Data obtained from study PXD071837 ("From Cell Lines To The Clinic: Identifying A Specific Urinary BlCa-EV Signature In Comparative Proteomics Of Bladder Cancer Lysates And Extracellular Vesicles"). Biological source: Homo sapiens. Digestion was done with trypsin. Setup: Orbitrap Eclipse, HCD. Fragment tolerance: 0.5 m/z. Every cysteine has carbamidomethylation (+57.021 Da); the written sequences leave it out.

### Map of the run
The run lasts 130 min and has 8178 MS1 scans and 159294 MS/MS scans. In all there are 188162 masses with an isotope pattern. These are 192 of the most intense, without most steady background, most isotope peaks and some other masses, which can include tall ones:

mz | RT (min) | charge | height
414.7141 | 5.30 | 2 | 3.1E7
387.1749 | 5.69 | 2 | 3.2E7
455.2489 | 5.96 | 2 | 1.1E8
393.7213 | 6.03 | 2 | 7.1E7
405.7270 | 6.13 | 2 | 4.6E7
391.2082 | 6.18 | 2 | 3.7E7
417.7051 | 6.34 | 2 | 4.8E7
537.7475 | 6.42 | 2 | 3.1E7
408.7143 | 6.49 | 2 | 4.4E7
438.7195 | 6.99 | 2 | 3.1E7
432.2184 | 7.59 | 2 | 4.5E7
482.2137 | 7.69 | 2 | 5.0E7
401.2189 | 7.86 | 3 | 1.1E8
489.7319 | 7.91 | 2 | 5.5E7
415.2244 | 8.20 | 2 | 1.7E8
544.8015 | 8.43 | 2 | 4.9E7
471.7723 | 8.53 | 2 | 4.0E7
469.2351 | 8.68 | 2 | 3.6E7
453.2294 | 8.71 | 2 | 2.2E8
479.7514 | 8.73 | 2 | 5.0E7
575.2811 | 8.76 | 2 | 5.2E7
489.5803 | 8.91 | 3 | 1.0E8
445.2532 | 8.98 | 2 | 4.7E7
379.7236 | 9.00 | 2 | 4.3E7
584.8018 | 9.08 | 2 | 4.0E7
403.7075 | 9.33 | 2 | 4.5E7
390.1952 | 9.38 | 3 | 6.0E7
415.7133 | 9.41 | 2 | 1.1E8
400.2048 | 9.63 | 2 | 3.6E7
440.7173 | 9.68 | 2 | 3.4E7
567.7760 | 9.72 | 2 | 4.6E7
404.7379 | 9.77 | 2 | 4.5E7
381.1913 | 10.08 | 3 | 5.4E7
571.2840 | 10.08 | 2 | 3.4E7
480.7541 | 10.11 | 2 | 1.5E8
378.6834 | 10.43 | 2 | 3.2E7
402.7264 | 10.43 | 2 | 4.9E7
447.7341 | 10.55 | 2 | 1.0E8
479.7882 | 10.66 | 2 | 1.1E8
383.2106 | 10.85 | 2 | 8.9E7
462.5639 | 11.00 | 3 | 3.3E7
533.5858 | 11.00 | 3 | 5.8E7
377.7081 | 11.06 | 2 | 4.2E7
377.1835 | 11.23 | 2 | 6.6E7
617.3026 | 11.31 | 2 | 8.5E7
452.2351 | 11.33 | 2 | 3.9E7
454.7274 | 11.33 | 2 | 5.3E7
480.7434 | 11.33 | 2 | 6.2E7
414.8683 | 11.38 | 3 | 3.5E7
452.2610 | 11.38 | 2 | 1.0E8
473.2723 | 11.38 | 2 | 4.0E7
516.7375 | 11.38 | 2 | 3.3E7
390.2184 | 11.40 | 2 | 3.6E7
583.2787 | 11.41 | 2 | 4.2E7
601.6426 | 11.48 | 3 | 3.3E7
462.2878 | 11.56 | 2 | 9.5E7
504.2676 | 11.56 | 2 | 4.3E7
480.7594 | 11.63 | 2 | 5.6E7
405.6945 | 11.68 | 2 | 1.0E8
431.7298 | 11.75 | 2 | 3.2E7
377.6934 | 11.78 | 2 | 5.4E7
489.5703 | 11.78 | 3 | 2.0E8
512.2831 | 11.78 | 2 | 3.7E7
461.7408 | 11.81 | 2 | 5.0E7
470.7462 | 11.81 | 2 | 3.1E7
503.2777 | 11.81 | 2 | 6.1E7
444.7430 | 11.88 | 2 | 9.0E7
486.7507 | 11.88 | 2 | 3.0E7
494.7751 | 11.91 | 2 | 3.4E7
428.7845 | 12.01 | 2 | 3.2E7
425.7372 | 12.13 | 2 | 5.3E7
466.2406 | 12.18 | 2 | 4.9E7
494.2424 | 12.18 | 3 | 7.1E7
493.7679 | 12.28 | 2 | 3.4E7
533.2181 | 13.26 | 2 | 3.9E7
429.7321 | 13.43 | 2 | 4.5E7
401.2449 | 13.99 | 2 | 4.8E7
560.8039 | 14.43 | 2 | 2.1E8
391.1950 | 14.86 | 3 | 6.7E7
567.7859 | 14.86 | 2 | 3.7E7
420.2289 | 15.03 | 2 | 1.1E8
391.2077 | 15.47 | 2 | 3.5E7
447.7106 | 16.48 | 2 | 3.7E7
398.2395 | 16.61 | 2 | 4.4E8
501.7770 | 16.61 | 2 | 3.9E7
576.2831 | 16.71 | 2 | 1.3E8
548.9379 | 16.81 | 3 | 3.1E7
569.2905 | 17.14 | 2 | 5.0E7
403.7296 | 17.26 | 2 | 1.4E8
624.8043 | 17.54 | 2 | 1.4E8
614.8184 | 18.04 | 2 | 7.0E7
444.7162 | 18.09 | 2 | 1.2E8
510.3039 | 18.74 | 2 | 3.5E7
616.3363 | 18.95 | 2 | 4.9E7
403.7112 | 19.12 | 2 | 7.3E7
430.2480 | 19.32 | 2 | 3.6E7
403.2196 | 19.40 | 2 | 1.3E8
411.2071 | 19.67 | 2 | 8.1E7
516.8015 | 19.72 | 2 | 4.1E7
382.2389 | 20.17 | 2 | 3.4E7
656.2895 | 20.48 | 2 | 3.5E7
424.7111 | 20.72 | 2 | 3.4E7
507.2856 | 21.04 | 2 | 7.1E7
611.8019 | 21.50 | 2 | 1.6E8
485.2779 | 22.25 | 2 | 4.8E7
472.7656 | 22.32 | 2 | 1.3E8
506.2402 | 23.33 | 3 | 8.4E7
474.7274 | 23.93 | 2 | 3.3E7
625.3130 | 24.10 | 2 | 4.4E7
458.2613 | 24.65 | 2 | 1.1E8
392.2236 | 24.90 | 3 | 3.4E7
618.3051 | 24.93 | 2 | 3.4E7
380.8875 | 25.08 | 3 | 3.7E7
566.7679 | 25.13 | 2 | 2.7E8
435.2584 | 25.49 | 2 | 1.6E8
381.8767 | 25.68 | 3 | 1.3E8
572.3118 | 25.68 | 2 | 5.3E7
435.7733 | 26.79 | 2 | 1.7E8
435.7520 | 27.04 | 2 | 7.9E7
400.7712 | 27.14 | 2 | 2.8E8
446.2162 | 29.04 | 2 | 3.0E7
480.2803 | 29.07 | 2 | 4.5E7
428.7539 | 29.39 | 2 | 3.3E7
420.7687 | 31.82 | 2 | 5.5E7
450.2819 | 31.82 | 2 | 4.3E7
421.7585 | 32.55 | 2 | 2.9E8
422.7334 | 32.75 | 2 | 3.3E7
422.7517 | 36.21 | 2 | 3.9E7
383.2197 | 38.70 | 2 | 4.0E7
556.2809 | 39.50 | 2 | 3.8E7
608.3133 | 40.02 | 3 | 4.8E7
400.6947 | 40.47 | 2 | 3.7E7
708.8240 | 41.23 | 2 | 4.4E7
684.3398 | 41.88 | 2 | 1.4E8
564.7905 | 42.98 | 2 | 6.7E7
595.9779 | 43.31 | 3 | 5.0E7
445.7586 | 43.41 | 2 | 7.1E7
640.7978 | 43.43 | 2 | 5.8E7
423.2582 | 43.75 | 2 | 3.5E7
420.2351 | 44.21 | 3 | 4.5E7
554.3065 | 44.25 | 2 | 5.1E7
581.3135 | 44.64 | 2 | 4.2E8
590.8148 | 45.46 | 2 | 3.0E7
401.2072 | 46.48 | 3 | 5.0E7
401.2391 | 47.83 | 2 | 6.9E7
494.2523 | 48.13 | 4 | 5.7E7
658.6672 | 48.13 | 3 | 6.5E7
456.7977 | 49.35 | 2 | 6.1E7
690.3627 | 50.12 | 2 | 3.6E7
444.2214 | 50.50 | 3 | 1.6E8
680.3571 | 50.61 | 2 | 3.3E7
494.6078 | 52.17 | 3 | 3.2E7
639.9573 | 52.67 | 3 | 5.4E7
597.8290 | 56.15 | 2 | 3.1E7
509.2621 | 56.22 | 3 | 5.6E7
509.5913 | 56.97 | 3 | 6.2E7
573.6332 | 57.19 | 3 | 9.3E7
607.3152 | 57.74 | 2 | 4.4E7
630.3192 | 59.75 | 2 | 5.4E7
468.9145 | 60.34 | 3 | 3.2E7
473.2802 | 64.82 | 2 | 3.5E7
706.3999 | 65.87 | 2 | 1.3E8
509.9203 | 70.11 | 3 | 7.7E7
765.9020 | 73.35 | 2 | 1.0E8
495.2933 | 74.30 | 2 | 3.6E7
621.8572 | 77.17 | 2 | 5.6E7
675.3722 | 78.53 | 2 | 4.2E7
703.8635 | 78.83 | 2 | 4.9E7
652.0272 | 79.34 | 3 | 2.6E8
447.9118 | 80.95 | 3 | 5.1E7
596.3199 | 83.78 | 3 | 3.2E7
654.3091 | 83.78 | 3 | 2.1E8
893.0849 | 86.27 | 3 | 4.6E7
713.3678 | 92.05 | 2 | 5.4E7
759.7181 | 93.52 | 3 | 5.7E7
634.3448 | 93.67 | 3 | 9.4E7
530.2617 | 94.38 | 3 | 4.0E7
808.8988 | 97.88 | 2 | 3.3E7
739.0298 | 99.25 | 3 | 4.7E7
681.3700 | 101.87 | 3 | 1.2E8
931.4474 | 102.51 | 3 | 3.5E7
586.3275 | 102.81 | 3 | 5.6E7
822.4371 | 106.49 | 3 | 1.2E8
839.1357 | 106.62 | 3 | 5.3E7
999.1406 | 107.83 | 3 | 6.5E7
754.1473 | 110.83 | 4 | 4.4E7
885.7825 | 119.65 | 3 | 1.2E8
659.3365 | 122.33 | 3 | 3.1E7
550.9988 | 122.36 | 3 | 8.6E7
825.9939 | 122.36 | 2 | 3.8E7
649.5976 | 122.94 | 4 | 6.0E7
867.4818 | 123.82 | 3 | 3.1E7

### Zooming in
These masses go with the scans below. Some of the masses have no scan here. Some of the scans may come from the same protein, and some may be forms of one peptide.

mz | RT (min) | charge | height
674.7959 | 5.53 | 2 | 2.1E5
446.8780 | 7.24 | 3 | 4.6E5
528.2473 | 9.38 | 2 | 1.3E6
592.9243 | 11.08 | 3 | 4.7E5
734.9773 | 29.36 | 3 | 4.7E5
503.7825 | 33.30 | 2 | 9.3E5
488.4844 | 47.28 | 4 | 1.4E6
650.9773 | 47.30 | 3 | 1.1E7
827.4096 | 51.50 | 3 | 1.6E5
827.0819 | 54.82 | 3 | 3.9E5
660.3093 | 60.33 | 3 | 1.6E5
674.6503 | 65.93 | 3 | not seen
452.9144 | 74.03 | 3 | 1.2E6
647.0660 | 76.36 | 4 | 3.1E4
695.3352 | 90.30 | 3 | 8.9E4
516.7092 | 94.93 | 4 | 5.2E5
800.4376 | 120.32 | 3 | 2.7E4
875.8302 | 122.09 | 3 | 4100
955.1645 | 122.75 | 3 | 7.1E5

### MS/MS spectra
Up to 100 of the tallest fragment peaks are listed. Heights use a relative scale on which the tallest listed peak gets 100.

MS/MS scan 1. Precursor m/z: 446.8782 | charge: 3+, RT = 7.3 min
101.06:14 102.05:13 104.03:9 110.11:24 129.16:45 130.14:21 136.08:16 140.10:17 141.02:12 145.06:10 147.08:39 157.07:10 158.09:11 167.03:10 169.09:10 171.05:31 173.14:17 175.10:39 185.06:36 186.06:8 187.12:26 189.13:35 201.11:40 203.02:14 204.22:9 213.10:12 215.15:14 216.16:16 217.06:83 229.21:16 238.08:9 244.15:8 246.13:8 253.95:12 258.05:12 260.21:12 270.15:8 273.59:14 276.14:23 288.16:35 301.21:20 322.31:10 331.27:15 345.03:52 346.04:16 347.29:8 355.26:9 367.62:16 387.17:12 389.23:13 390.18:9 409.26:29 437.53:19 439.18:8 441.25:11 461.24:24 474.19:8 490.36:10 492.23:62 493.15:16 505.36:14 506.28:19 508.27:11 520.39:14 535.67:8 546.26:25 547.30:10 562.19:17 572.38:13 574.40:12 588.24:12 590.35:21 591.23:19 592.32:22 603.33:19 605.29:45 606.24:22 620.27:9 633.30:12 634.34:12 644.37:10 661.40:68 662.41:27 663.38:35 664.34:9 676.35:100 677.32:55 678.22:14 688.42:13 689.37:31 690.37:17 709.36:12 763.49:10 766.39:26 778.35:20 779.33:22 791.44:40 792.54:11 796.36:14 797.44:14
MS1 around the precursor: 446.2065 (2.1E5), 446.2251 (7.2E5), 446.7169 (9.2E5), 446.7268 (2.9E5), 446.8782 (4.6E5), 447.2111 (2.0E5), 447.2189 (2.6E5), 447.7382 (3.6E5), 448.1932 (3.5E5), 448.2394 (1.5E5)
Peptide call: KGNNESYHYAR, probable
Source protein: 1,4-alpha-glucan-branching enzyme (GBE1, Q04446)
Ion assignments: 175.10 -> y1+, 246.13 -> y2+, 409.26 -> y3+, 546.26 -> y4+, 709.36 -> y5+, 355.26 -> y5++, 796.36 -> y6+, 520.39 -> y8++, 101.06 -> a1+, 158.09 -> a2+ or y1-NH3+, 110.11 -> Imm-H, 136.08 -> Imm-Y

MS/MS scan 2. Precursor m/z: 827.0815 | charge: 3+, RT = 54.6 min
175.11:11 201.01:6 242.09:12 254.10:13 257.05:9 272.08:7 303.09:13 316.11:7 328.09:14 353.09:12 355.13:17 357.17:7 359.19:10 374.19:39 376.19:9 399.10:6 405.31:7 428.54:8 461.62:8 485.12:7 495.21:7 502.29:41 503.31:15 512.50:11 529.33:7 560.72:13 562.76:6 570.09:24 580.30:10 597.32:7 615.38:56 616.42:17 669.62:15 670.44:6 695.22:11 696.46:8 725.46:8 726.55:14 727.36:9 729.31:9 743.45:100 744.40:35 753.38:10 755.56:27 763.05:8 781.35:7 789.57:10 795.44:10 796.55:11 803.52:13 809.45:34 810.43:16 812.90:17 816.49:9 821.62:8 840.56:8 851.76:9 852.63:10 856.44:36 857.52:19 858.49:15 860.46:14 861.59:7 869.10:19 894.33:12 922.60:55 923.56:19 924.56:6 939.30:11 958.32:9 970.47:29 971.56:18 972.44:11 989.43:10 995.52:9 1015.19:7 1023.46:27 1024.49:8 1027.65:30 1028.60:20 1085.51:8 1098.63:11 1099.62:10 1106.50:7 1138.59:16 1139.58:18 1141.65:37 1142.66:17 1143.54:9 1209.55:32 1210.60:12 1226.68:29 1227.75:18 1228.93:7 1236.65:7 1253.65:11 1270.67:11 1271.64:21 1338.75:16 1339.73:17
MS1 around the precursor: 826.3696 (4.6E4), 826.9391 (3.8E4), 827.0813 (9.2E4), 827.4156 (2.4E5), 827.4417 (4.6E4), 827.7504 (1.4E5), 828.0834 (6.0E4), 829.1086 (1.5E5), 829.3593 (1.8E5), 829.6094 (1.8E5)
Peptide call: RPTPQDNLTDAENGNIQLQAQR, secure
Source protein: E3 ubiquitin-protein ligase NEDD4 (NEDD4, P46934)
Ion assignments: 175.11 -> y1+, 303.09 -> y2+, 374.19 -> y3+, 502.29 -> y4+, 615.38 -> y5+, 743.45 -> y6+, 856.44 -> y7+, 970.47 -> y8+, 1027.65 -> y9+, 1141.65 -> y10+, 1270.67 -> y11+, 254.10 -> b2+, 355.13 -> b3+, 580.30 -> b5+, 809.45 -> b7+, 405.31 -> b7++, 922.60 -> b8+, 1023.46 -> b9+, 512.50 -> b9++, 1138.59 -> b10+, 570.09 -> b10++, 1209.55 -> b11+, 1338.75 -> b12+, 755.56 -> b14++, 869.10 -> b16++, 989.43 -> b18++, 357.17 -> y3-NH3+, 597.32 -> y5-H2O+, 725.46 -> y6-H2O+, 1253.65 -> y11-NH3+, 803.52 -> b15-H2O++, 781.35 -> a7+, 995.52 -> a9+, 503.31 -> y4+ isotope, 616.42 -> y5+ isotope, 744.40 -> y6+ isotope, 810.43 -> b7+ isotope, 857.52 -> y7+ isotope, 923.56 -> b8+ isotope, 971.56 -> y8+ isotope, 1024.49 -> b9+ isotope, 1028.60 -> y9+ isotope, 1142.66 -> y10+ isotope, 1210.60 -> b11+ isotope

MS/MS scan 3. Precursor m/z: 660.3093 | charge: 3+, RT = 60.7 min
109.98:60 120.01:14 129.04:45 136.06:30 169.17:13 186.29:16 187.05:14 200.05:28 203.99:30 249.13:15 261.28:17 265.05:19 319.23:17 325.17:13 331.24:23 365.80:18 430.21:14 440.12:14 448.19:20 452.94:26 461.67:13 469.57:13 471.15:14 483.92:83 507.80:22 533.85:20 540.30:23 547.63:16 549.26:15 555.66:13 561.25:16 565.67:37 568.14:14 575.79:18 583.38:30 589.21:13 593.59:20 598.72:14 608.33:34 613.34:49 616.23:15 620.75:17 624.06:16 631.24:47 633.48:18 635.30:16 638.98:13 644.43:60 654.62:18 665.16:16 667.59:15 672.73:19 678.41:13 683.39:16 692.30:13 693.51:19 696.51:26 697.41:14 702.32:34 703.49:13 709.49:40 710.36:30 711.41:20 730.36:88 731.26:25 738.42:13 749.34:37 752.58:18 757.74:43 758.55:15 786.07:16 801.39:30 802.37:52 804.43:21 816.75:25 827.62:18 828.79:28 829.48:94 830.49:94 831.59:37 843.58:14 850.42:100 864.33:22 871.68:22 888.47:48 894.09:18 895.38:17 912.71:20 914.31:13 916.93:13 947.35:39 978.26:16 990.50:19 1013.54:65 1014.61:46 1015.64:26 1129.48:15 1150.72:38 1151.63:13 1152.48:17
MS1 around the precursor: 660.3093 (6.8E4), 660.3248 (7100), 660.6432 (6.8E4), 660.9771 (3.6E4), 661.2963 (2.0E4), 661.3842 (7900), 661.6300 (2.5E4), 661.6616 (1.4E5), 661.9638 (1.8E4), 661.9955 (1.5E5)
Peptide call: (+27.99)-RGQTCVVHYTGMLEDGK, favoured
Source protein: Peptidyl-prolyl cis-trans isomerase FKBP1A (FKBP1A, P62942), if the peptide is right
Ion assignments: 319.23 -> y3+, 448.19 -> y4+, 561.25 -> y5+, 692.30 -> y6+, 749.34 -> y7+, 850.42 -> y8+, 1013.54 -> y9+, 575.79 -> y10++, 631.24 -> b5+, 730.36 -> b6+, 365.80 -> b6++, 829.48 -> b7+, 483.92 -> b8++, 1129.48 -> b9+, 565.67 -> b9++, 644.43 -> b11++, 888.47 -> b15++, 916.93 -> b16++, 129.04 -> y1-H2O+, 430.21 -> y4-H2O+ or b11+++, 654.62 -> parent-H2O+++, 109.98 -> Imm-H, 136.06 -> Imm-Y, 731.26 -> b6+ isotope, 1014.61 -> y9+ isotope

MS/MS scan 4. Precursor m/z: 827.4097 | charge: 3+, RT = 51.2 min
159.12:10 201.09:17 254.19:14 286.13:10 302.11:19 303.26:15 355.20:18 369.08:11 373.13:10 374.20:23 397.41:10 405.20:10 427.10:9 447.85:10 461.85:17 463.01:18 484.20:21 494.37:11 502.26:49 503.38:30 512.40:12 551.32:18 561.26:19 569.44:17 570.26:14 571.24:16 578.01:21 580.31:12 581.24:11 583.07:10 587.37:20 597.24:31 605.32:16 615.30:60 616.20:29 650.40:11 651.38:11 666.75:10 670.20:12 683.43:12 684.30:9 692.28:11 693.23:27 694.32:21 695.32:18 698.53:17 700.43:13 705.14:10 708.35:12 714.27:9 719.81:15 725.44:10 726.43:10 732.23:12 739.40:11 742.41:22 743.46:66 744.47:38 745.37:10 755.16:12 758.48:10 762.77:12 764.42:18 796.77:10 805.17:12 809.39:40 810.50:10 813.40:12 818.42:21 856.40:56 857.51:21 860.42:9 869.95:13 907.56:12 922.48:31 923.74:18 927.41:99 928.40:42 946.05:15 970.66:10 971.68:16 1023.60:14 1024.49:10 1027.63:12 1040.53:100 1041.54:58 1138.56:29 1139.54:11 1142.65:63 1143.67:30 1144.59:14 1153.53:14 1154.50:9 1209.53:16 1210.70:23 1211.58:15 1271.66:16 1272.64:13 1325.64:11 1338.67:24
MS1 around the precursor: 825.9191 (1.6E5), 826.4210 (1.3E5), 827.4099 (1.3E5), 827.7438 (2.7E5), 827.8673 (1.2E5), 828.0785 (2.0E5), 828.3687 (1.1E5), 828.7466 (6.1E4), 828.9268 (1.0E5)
Compared with scan 2, the neutral mass is about 0.98 Da heavier. The peaks in common include scan 2's b12+, y3+, y4+, y5+, y6+, y7+, y8+ and y9+.
Peptide call: RPTPQDNLTDAEN(+0.98)GNIQLQAQR, probable
Source protein: E3 ubiquitin-protein ligase NEDD4 (NEDD4, P46934)
Ion assignments: 374.20 -> y3+, 502.26 -> y4+, 615.30 -> y5+, 743.46 -> y6+, 856.40 -> y7+, 970.66 -> y8+, 1027.63 -> y9+, 1142.65 -> y10+, 1271.66 -> y11+, 254.19 -> b2+, 355.20 -> b3+, 580.31 -> b5+, 809.39 -> b7+, 405.20 -> b7++, 922.48 -> b8+, 461.85 -> b8++, 1023.60 -> b9+, 512.40 -> b9++, 1138.56 -> b10+, 1209.53 -> b11+, 605.32 -> b11++, 1338.67 -> b12+, 286.13 -> y2-NH3+, 725.44 -> y6-H2O+, 726.43 -> y6-NH3+, 1153.53 -> b21++ or y21-H2O++, 616.20 -> y5+ isotope, 744.47 -> y6+ isotope, 810.50 -> b7+ isotope, 857.51 -> y7+ isotope, 1024.49 -> b9+ isotope, 1139.54 -> b10+ isotope, 1143.67 -> y10+ isotope, 1272.64 -> y11+ isotope

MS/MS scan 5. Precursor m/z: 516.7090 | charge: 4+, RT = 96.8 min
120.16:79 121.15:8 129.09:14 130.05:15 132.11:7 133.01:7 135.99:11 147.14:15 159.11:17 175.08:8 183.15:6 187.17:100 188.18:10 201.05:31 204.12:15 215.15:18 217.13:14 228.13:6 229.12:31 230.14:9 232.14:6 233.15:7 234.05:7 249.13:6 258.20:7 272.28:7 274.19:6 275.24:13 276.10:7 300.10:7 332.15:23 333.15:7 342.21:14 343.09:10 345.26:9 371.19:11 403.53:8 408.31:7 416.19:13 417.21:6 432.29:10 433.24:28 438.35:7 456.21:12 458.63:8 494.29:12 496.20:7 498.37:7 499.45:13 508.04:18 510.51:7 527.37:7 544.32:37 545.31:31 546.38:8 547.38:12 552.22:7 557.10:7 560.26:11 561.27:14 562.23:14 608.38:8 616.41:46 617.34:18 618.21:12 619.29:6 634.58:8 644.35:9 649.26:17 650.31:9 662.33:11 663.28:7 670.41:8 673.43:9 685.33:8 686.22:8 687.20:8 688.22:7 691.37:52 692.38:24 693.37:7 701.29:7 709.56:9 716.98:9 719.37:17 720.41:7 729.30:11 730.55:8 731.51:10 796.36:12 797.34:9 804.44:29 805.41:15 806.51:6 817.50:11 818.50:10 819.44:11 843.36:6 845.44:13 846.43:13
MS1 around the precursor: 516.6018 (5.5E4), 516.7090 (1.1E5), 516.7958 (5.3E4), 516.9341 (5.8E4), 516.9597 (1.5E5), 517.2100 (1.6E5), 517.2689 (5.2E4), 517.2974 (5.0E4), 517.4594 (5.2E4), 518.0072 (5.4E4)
Peptide call: GECHCSVGWGGTNCETPR, probable
Source protein: Teneurin-4 (TENM4, Q6N022)
Ion assignments: 175.08 -> y1+, 272.28 -> y2+, 662.33 -> y5+, 496.20 -> y9++, 187.17 -> b2+, 846.43 -> b15++, 159.11 -> Imm-W

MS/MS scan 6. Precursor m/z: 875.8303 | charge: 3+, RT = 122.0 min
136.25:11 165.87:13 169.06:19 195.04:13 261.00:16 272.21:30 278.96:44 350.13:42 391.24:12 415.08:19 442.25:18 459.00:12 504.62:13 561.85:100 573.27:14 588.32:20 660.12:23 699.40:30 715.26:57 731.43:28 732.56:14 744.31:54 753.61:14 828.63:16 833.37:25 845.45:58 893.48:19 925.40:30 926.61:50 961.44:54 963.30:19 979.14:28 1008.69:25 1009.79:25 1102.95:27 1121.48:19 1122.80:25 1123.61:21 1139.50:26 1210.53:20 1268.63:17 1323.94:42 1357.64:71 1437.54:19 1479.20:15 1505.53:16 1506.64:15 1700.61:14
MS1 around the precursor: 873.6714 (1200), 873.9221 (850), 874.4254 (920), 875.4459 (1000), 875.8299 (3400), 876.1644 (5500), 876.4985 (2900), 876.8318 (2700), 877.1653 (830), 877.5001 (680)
Peptide call: (+27.99)-HLAPPGLHPVPGGVFPVPPAAVVLMK, uncertain
Source protein: Cleavage stimulation factor subunit 3 (CSTF3, Q12996), if the peptide is right
Ion assignments: 391.24 -> y3+, 660.12 -> y6+, 731.43 -> y7+, 828.63 -> y8+, 925.40 -> y9+, 1121.48 -> y11+, 1268.63 -> y12+, 165.87 -> b1+, 278.96 -> b2+, 350.13 -> b3+, 1357.64 -> b14+, 1700.61 -> b17+, 833.37 -> b8-H2O+, 261.00 -> b2-H2O+ or y2-NH3+, 573.27 -> a6+ or b11++, 732.56 -> y7+ isotope

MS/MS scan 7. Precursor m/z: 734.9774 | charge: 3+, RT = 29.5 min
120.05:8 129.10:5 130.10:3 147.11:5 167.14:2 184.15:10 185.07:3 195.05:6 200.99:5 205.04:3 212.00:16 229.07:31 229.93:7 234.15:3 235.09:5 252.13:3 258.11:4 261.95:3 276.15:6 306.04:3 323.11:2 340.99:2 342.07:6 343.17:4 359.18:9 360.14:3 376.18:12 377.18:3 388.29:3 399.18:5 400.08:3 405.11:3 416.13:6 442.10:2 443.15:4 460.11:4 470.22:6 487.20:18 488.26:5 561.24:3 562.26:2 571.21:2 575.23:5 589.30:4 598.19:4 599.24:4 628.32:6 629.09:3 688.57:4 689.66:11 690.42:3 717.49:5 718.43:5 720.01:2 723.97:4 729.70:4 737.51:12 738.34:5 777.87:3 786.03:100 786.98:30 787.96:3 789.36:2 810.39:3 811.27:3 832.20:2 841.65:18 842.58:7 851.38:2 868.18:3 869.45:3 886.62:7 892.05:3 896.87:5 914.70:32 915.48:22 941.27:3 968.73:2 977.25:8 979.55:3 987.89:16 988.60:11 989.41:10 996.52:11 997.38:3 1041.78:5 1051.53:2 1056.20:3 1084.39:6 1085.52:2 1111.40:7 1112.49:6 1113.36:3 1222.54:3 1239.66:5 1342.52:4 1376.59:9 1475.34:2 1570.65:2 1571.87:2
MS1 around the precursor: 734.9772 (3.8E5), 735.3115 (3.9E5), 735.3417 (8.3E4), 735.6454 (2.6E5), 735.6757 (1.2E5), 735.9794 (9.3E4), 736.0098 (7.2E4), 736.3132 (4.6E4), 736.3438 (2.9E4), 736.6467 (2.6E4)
Peptide call: NNFGAEPPHQN(+0.98)GECYPNEK, uncertain; or NNFGAEPPHQNGECYPN(+0.98)EK, uncertain
Source protein: Heat shock protein 105 kDa (HSPH1, Q92598)
Ion assignments, assuming the first: 147.11 -> y1+, 276.15 -> y2+, 487.20 -> y4+, 996.52 -> y8+, 1111.40 -> y9+, 1376.59 -> y11+, 737.51 -> y12++, 1570.65 -> y13+, 786.03 -> y13++, 914.70 -> y16++, 987.89 -> y17++, 229.07 -> b2+, 376.18 -> b3+, 129.10 -> y1-H2O+, 258.11 -> y2-H2O+, 212.00 -> b2-NH3+, 359.18 -> b3-NH3+, 416.13 -> b4-NH3+, 841.65 -> y14-H2O++ or y14-NH3++, 120.05 -> Imm-F, 360.14 -> b3-NH3+ isotope, 377.18 -> b3+ isotope, 488.26 -> y4+ isotope, 997.38 -> y8+ isotope, 1112.49 -> y9+ isotope

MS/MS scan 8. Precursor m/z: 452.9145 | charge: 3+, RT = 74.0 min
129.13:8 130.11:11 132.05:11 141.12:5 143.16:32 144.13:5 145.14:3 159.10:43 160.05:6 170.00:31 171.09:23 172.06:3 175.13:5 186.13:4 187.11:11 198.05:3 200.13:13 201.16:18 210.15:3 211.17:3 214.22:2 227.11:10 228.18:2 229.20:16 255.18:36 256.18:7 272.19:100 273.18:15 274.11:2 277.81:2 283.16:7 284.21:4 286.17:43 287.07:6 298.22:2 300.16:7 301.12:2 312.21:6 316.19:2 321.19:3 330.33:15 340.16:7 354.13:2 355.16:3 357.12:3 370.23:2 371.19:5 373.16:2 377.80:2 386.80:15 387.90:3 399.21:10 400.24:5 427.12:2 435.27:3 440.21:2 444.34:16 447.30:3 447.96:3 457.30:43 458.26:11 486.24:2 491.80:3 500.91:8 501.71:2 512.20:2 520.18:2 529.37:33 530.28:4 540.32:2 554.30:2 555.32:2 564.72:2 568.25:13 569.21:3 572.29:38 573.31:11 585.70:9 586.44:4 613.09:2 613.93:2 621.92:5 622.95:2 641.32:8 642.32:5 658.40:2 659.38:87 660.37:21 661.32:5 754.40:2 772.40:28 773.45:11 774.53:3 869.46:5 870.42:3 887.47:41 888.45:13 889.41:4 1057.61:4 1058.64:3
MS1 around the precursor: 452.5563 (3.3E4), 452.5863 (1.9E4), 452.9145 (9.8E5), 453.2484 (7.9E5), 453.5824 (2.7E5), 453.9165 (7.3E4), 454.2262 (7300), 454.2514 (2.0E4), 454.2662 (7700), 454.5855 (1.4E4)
Peptide call: WIGLDLSN(+0.98)GKPR, probable
Source protein: T-complex protein 1 subunit alpha (TCP1, P17987)
Ion assignments: 175.13 -> y1+, 272.19 -> y2+, 457.30 -> y4+, 229.20 -> y4++, 572.29 -> y5+, 659.38 -> y6+, 330.33 -> y6++, 772.40 -> y7+, 386.80 -> y7++, 887.47 -> y8+, 444.34 -> y8++, 500.91 -> y9++, 1057.61 -> y10+, 529.37 -> y10++, 585.70 -> y11++, 300.16 -> b2+, 357.12 -> b3+, 255.18 -> y2-NH3+, 554.30 -> y5-H2O+, 568.25 -> b5-NH3+, 159.10 -> Imm-W, 458.26 -> y4+ isotope, 569.21 -> b5-NH3+ isotope, 573.31 -> y5+ isotope, 660.37 -> y6+ isotope, 773.45 -> y7+ isotope, 888.45 -> y8+ isotope, 1058.64 -> y10+ isotope

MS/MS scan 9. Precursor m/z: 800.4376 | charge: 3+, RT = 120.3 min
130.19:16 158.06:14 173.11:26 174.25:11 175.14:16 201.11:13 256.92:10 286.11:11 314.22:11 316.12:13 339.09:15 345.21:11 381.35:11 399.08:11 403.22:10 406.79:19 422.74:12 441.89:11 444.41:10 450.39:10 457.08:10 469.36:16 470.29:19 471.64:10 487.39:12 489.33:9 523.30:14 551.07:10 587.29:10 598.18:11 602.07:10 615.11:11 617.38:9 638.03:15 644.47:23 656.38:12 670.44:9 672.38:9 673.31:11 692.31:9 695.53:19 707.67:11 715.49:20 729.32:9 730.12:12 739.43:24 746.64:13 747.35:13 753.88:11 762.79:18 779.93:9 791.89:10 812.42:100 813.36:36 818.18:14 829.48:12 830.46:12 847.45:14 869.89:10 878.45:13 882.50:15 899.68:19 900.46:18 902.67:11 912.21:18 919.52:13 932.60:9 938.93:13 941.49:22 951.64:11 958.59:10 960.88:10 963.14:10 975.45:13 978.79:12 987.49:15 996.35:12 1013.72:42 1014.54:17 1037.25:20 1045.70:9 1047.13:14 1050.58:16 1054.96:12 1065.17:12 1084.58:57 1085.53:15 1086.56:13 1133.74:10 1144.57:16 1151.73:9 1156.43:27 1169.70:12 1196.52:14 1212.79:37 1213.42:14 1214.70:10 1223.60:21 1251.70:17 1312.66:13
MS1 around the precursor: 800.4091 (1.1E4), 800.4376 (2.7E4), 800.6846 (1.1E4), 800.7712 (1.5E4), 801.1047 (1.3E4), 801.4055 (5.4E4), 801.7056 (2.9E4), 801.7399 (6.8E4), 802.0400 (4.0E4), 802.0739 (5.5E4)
Peptide call: SIDNGIFVQ(+0.98)LVQANSPASLVGLR, outside chance; or SIDN(+0.98)GIFVQLVQANSPASLVGLR, outside chance
Source protein: Syntenin-1 (SDCBP, O00560), if the peptide is right
Ion assignments, assuming the first: 175.14 -> y1+, 345.21 -> y3+, 444.41 -> y4+, 644.47 -> y6+, 715.49 -> y7+, 812.42 -> y8+, 899.68 -> y9+, 1013.72 -> y10+, 1084.58 -> y11+, 1212.79 -> y12+, 656.38 -> y13++, 201.11 -> b2+, 316.12 -> b3+, 487.39 -> b5+, 747.35 -> b7+, 975.45 -> b9+, 878.45 -> b17++, 978.79 -> b19++, 829.48 -> b8-NH3+, 173.11 -> a2+ or y3++, 813.36 -> y8+ isotope, 1014.54 -> y10+ isotope, 1085.53 -> y11+ isotope

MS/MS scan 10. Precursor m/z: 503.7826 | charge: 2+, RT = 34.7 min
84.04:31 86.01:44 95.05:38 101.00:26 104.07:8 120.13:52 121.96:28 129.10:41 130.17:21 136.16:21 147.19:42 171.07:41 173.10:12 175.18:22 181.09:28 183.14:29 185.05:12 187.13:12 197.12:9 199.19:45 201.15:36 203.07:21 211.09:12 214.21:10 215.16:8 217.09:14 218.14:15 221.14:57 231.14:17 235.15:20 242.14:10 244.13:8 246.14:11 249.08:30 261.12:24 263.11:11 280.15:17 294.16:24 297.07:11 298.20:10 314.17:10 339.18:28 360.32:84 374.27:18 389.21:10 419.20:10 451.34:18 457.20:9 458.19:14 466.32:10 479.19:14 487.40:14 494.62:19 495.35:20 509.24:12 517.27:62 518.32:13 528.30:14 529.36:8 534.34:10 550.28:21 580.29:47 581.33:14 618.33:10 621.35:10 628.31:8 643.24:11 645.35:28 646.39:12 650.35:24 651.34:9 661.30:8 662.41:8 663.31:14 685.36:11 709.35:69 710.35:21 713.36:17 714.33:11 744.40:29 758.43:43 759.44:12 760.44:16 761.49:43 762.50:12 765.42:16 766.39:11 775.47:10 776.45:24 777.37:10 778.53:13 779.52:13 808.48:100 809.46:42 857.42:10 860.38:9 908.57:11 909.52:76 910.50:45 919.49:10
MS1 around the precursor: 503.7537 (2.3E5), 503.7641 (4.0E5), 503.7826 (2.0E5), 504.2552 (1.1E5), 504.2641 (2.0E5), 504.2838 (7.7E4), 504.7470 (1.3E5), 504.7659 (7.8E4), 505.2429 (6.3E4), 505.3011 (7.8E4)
Peptide call: VVVETFANK, secure
Source protein: RanBP2-like and GRIP domain-containing protein 3 (RGPD3, A6NKT7) (or a close relative)
Ion assignments: 147.19 -> y1+, 261.12 -> y2+, 580.29 -> y5+, 709.35 -> y6+, 808.48 -> y7+, 199.19 -> b2+, 298.20 -> b3+, 528.30 -> b5+, 129.10 -> y1-H2O+, 244.13 -> y2-NH3+, 314.17 -> y3-H2O+, 181.09 -> b2-H2O+, 280.15 -> b3-H2O+, 171.07 -> a2+, 120.13 -> Imm-F, 581.33 -> y5+ isotope, 710.35 -> y6+ isotope, 809.46 -> y7+ isotope

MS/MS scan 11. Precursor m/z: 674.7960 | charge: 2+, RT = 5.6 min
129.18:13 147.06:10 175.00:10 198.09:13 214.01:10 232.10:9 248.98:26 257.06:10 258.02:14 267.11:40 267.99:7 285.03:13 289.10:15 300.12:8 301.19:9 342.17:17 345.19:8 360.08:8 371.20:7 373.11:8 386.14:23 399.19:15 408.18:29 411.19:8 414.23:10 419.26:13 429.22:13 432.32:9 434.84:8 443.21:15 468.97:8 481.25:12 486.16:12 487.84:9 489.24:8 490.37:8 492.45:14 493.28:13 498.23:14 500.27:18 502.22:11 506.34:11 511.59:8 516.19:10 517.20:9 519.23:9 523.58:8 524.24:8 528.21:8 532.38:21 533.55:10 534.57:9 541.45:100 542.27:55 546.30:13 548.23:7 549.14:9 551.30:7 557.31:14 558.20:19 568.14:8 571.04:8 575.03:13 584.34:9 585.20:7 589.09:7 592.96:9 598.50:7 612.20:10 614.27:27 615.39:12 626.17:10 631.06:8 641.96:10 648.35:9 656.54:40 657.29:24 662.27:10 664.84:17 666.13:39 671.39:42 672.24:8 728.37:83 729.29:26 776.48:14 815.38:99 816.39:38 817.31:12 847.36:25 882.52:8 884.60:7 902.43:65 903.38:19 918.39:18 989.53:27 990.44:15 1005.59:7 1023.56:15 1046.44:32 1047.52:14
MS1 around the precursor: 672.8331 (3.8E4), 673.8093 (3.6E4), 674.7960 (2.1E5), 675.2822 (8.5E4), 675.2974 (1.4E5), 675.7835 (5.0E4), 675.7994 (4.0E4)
Peptide call: AGSSGSSSGGGGGGPGGR, secure
Source protein: Protein PRRC2A (PRRC2A, P48634)
Ion assignments: 175.00 -> y1+, 232.10 -> y2+, 289.10 -> y3+, 386.14 -> y4+, 443.21 -> y5+, 500.27 -> y6+, 557.31 -> y7+, 614.27 -> y8+, 671.39 -> y9+, 728.37 -> y10+, 815.38 -> y11+, 408.18 -> y11++, 902.43 -> y12+, 989.53 -> y13+, 1046.44 -> y14+, 129.18 -> b2+, 360.08 -> b5+, 198.09 -> b3-H2O+, 285.03 -> b4-H2O+, 342.17 -> b5-H2O+, 429.22 -> b6-H2O+, 516.19 -> b7-H2O+, 419.26 -> a6+, 666.13 -> parent-H2O++, 615.39 -> y8+ isotope, 672.24 -> y9+ isotope, 729.29 -> y10+ isotope, 816.39 -> y11+ isotope, 903.38 -> y12+ isotope, 990.44 -> y13+ isotope, 1047.52 -> y14+ isotope

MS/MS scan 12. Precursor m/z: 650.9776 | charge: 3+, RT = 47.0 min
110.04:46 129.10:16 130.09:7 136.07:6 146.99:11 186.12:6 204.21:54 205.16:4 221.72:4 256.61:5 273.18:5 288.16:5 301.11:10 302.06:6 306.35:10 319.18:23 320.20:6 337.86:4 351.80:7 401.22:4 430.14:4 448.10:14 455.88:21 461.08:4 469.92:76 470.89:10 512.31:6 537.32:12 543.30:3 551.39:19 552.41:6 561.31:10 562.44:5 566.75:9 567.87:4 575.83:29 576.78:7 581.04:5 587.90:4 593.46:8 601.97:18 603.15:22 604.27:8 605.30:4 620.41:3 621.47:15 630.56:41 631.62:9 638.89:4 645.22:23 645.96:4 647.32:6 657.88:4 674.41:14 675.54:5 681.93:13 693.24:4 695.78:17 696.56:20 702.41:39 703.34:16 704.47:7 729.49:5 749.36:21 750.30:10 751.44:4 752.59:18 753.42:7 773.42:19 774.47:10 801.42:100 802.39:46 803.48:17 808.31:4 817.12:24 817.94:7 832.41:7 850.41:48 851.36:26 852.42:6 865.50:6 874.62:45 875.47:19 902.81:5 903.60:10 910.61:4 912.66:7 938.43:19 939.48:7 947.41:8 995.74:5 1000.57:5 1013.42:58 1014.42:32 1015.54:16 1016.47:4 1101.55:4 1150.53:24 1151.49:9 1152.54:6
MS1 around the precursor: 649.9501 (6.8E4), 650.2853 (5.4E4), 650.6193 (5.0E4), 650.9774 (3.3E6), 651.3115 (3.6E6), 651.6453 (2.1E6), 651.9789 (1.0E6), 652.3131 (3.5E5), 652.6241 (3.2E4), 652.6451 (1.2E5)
Peptide call: RGQTCVVHYTGMLEDGK, secure
Source protein: Peptidyl-prolyl cis-trans isomerase FKBP1A (FKBP1A, P62942)
Ion assignments: 146.99 -> y1+, 204.21 -> y2+, 319.18 -> y3+, 448.10 -> y4+, 561.31 -> y5+, 749.36 -> y7+, 850.41 -> y8+, 1013.42 -> y9+, 1150.53 -> y10+, 575.83 -> y10++, 537.32 -> y14+++, 603.15 -> b5+, 702.41 -> b6+, 801.42 -> b7+, 938.43 -> b8+, 469.92 -> b8++, 1101.55 -> b9+, 551.39 -> b9++, 601.97 -> b10++, 630.56 -> b11++, 695.78 -> b12++, 752.59 -> b13++, 817.12 -> b14++, 874.62 -> b15++, 301.11 -> y3-H2O+, 543.30 -> y5-H2O+, 832.41 -> y8-H2O+, 566.75 -> y10-H2O++, 621.47 -> b11-H2O++, 773.42 -> a7+, 129.10 -> a1+ or y1-H2O+, 645.22 -> parent-H2O+++, 110.04 -> Imm-H, 136.07 -> Imm-Y, 604.27 -> b5+ isotope, 703.34 -> b6+ isotope, 750.30 -> y7+ isotope, 802.39 -> b7+ isotope, 851.36 -> y8+ isotope, 939.48 -> b8+ isotope, 1014.42 -> y9+ isotope, 1151.49 -> y10+ isotope

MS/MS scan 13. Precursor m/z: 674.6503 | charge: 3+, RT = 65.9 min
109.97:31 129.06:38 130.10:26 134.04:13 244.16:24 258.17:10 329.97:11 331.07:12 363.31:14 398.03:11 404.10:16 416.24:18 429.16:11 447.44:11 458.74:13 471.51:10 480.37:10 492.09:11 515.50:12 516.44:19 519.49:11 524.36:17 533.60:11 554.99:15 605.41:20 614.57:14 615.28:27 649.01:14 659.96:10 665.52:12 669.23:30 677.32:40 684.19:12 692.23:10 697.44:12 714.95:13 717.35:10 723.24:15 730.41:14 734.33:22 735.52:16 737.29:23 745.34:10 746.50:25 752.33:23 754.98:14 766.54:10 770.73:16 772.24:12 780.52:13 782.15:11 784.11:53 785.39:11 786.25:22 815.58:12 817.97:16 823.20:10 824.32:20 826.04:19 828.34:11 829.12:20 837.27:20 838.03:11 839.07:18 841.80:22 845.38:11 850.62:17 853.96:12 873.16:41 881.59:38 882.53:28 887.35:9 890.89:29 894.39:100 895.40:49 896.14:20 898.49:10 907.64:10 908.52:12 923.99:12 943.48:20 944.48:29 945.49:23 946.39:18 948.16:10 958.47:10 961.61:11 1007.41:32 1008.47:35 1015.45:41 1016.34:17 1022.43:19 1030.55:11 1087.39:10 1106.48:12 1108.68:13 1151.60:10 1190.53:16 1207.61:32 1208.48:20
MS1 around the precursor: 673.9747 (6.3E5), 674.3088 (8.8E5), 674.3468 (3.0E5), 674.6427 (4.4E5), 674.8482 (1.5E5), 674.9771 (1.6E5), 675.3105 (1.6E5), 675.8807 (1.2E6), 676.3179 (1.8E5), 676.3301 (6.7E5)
Peptide call: KEGEAVSAGDALCEIETDK, secure
Source protein: Pyruvate dehydrogenase protein X component, mitochondrial (PDHX, O00330)
Ion assignments: 363.31 -> y3+, 492.09 -> y4+, 605.41 -> y5+, 734.33 -> y6+, 894.39 -> y7+, 1007.41 -> y8+, 258.17 -> b2+, 944.48 -> b10+, 1015.45 -> b11+, 129.06 -> y1-H2O+, 717.35 -> y6-NH3+, 895.40 -> y7+ isotope, 1016.34 -> b11+ isotope

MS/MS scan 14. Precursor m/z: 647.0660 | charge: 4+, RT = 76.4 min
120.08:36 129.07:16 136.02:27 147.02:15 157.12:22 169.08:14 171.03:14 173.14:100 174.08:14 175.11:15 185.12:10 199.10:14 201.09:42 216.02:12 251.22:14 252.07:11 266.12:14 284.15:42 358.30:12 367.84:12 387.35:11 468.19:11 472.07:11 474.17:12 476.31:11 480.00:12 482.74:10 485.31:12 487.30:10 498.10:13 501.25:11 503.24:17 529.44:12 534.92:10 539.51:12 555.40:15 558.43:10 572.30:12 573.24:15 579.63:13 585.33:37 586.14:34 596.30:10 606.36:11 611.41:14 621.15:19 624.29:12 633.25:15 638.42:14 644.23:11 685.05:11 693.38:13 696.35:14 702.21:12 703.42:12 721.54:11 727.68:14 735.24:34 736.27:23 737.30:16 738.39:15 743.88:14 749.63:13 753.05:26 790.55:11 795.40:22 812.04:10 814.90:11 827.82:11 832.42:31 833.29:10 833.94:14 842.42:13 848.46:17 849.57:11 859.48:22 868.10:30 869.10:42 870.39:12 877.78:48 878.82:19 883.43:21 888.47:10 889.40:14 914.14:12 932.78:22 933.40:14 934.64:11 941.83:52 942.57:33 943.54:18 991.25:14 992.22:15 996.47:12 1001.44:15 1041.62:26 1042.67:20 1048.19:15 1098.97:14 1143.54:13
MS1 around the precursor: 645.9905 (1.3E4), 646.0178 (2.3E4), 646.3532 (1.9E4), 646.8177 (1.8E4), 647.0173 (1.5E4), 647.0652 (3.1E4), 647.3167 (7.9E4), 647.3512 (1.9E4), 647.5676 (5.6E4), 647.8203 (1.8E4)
Peptide call: SLSTTNVFACSDRPTVIYSSNHK with an M+1 precursor, favoured; or SLSTTNVFACSDR(+0.98)PTVIYSSNHK, outside chance; or SLSTTN(+0.98)VFACSDRPTVIYSSNHK, outside chance
Source protein: DNA damage-binding protein 1 (DDB1, Q16531)
Ion assignments, assuming the first: 147.02 -> y1+, 284.15 -> y2+, 485.31 -> y4+, 572.30 -> y5+, 735.24 -> y6+, 848.46 -> y7+, 832.42 -> y14++, 868.10 -> y15++, 941.83 -> y16++, 991.25 -> y17++, 1048.19 -> y18++, 201.09 -> b2+, 703.42 -> b7+, 869.10 -> b16++, 129.07 -> y1-H2O+, 266.12 -> y2-H2O+, 173.14 -> a2+, 120.08 -> Imm-F, 136.02 -> Imm-Y, 849.57 -> y7+ isotope

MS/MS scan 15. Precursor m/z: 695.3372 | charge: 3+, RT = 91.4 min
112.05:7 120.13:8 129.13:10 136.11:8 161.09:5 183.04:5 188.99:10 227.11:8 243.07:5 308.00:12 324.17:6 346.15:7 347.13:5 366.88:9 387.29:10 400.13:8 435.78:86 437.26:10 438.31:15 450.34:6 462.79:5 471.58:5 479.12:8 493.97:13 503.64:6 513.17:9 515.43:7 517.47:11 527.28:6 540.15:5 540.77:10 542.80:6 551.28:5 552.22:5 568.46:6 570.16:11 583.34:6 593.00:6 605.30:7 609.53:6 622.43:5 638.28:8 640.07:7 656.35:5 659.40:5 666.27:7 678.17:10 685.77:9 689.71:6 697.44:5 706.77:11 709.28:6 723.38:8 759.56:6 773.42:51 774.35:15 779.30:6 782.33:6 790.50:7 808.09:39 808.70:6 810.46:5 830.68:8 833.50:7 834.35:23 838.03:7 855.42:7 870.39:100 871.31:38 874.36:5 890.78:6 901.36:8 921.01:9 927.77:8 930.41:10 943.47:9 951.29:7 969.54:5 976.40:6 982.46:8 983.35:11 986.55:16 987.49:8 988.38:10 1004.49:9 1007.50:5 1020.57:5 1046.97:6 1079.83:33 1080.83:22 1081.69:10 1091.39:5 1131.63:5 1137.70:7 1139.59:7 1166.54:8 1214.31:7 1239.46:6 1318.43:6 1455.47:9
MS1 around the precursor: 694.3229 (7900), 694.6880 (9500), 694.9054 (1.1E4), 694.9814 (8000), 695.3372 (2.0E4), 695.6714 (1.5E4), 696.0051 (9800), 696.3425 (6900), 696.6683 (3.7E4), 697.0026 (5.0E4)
Peptide call: TSLDTSNDLGPLPPGWEER, probable
Source protein: E3 ubiquitin-protein ligase NEDD4 (NEDD4, P46934)
Ion assignments: 773.42 -> y6+, 387.29 -> y6++, 870.39 -> y7+, 435.78 -> y7++, 983.35 -> y8+, 540.77 -> y9++, 1137.70 -> y10+, 188.99 -> b2+, 605.30 -> b6+, 1004.49 -> b10+, 551.28 -> b11++, 656.35 -> b13++, 930.41 -> b9-NH3+, 493.97 -> b10-H2O++, 161.09 -> a2+, 834.35 -> b8+ or y15++, 774.35 -> y6+ isotope, 871.31 -> y7+ isotope

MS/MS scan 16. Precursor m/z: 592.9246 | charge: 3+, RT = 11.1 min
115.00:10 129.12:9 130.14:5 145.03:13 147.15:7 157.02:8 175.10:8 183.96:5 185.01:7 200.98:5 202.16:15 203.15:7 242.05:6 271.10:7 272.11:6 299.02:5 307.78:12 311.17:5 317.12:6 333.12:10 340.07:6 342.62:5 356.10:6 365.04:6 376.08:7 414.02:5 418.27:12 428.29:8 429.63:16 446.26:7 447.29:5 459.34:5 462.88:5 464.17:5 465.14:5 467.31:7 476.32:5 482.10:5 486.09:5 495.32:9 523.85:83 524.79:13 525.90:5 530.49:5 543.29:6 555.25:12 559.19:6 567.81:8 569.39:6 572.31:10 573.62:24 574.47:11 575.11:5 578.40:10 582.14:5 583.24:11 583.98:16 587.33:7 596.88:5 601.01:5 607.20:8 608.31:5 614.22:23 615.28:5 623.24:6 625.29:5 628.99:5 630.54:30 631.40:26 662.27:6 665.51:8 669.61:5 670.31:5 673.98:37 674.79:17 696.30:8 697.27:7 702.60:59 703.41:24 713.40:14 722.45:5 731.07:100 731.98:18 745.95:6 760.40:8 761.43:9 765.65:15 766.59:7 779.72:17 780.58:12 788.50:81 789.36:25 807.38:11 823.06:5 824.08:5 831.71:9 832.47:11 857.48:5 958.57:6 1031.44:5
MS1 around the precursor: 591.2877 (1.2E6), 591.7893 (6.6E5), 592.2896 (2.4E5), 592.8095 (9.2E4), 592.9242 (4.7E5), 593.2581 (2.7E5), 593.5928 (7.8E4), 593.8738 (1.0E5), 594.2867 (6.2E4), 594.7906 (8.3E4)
Peptide call: GGSN(+0.98)GGSNVGMEDGERPR, favoured; or GGSNGGSN(+0.98)VGMEDGERPR, outside chance
Source protein: Protein PRRC2A (PRRC2A, P48634)
Ion assignments, assuming the first: 175.10 -> y1+, 428.29 -> y3+, 495.32 -> y8++, 523.85 -> y9++, 630.54 -> y11++, 673.98 -> y12++, 702.60 -> y13++, 731.07 -> y14++, 788.50 -> y15++, 831.71 -> y16++, 555.25 -> y16+++, 115.00 -> b2+, 202.16 -> b3+, 317.12 -> b4+, 157.02 -> y1-H2O+, 614.22 -> y5+ or b8-H2O+

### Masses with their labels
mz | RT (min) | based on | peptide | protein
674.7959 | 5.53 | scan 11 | AGSSGSSSGGGGGGPGGR | PRRC2A
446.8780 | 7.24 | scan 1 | KGNNESYHYAR | GBE1
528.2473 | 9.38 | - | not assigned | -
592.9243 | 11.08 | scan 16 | GGSN(+0.98)GGSNVGMEDGERPR (site uncertain) | PRRC2A
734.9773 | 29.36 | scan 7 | NNFGAEPPHQN(+0.98)GECYPNEK (site uncertain) | HSPH1
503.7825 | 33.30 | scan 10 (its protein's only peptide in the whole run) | VVVETFANK | RGPD3 (or a close relative) (rests on one peptide)
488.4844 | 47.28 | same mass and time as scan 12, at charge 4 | RGQTCVVHYTGMLEDGK | FKBP1A
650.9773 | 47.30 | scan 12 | RGQTCVVHYTGMLEDGK | FKBP1A
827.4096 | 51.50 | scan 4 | RPTPQDNLTDAEN(+0.98)GNIQLQAQR | NEDD4
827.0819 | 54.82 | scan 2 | RPTPQDNLTDAENGNIQLQAQR | NEDD4
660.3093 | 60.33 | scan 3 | (+27.99)-RGQTCVVHYTGMLEDGK (uncertain) | FKBP1A, if the peptide is right
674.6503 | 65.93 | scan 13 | KEGEAVSAGDALCEIETDK | PDHX
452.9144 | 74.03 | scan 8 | WIGLDLSN(+0.98)GKPR | TCP1
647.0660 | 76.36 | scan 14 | SLSTTNVFACSDRPTVIYSSNHK with an M+1 precursor (modification uncertain) | DDB1
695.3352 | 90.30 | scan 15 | TSLDTSNDLGPLPPGWEER | NEDD4
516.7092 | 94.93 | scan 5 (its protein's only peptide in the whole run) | GECHCSVGWGGTNCETPR | TENM4 (rests on one peptide)
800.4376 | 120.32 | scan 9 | SIDNGIFVQ(+0.98)LVQANSPASLVGLR (only a guess) | SDCBP, if the peptide is right
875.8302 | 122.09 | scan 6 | (+27.99)-HLAPPGLHPVPGGVFPVPPAAVVLMK (only a guess) | CSTF3, if the peptide is right
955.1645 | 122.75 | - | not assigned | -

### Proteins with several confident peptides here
- Scans 2, 4 and 15: 2 peptides of E3 ubiquitin-protein ligase NEDD4 (NEDD4, P46934). These scans cover residues 640-661 and 883-901 of its 1319 residues.
- Scans 11 and 16: 2 peptides of Protein PRRC2A (PRRC2A, P48634). These scans cover residues 1224-1241 and 1405-1422 of its 2157 residues.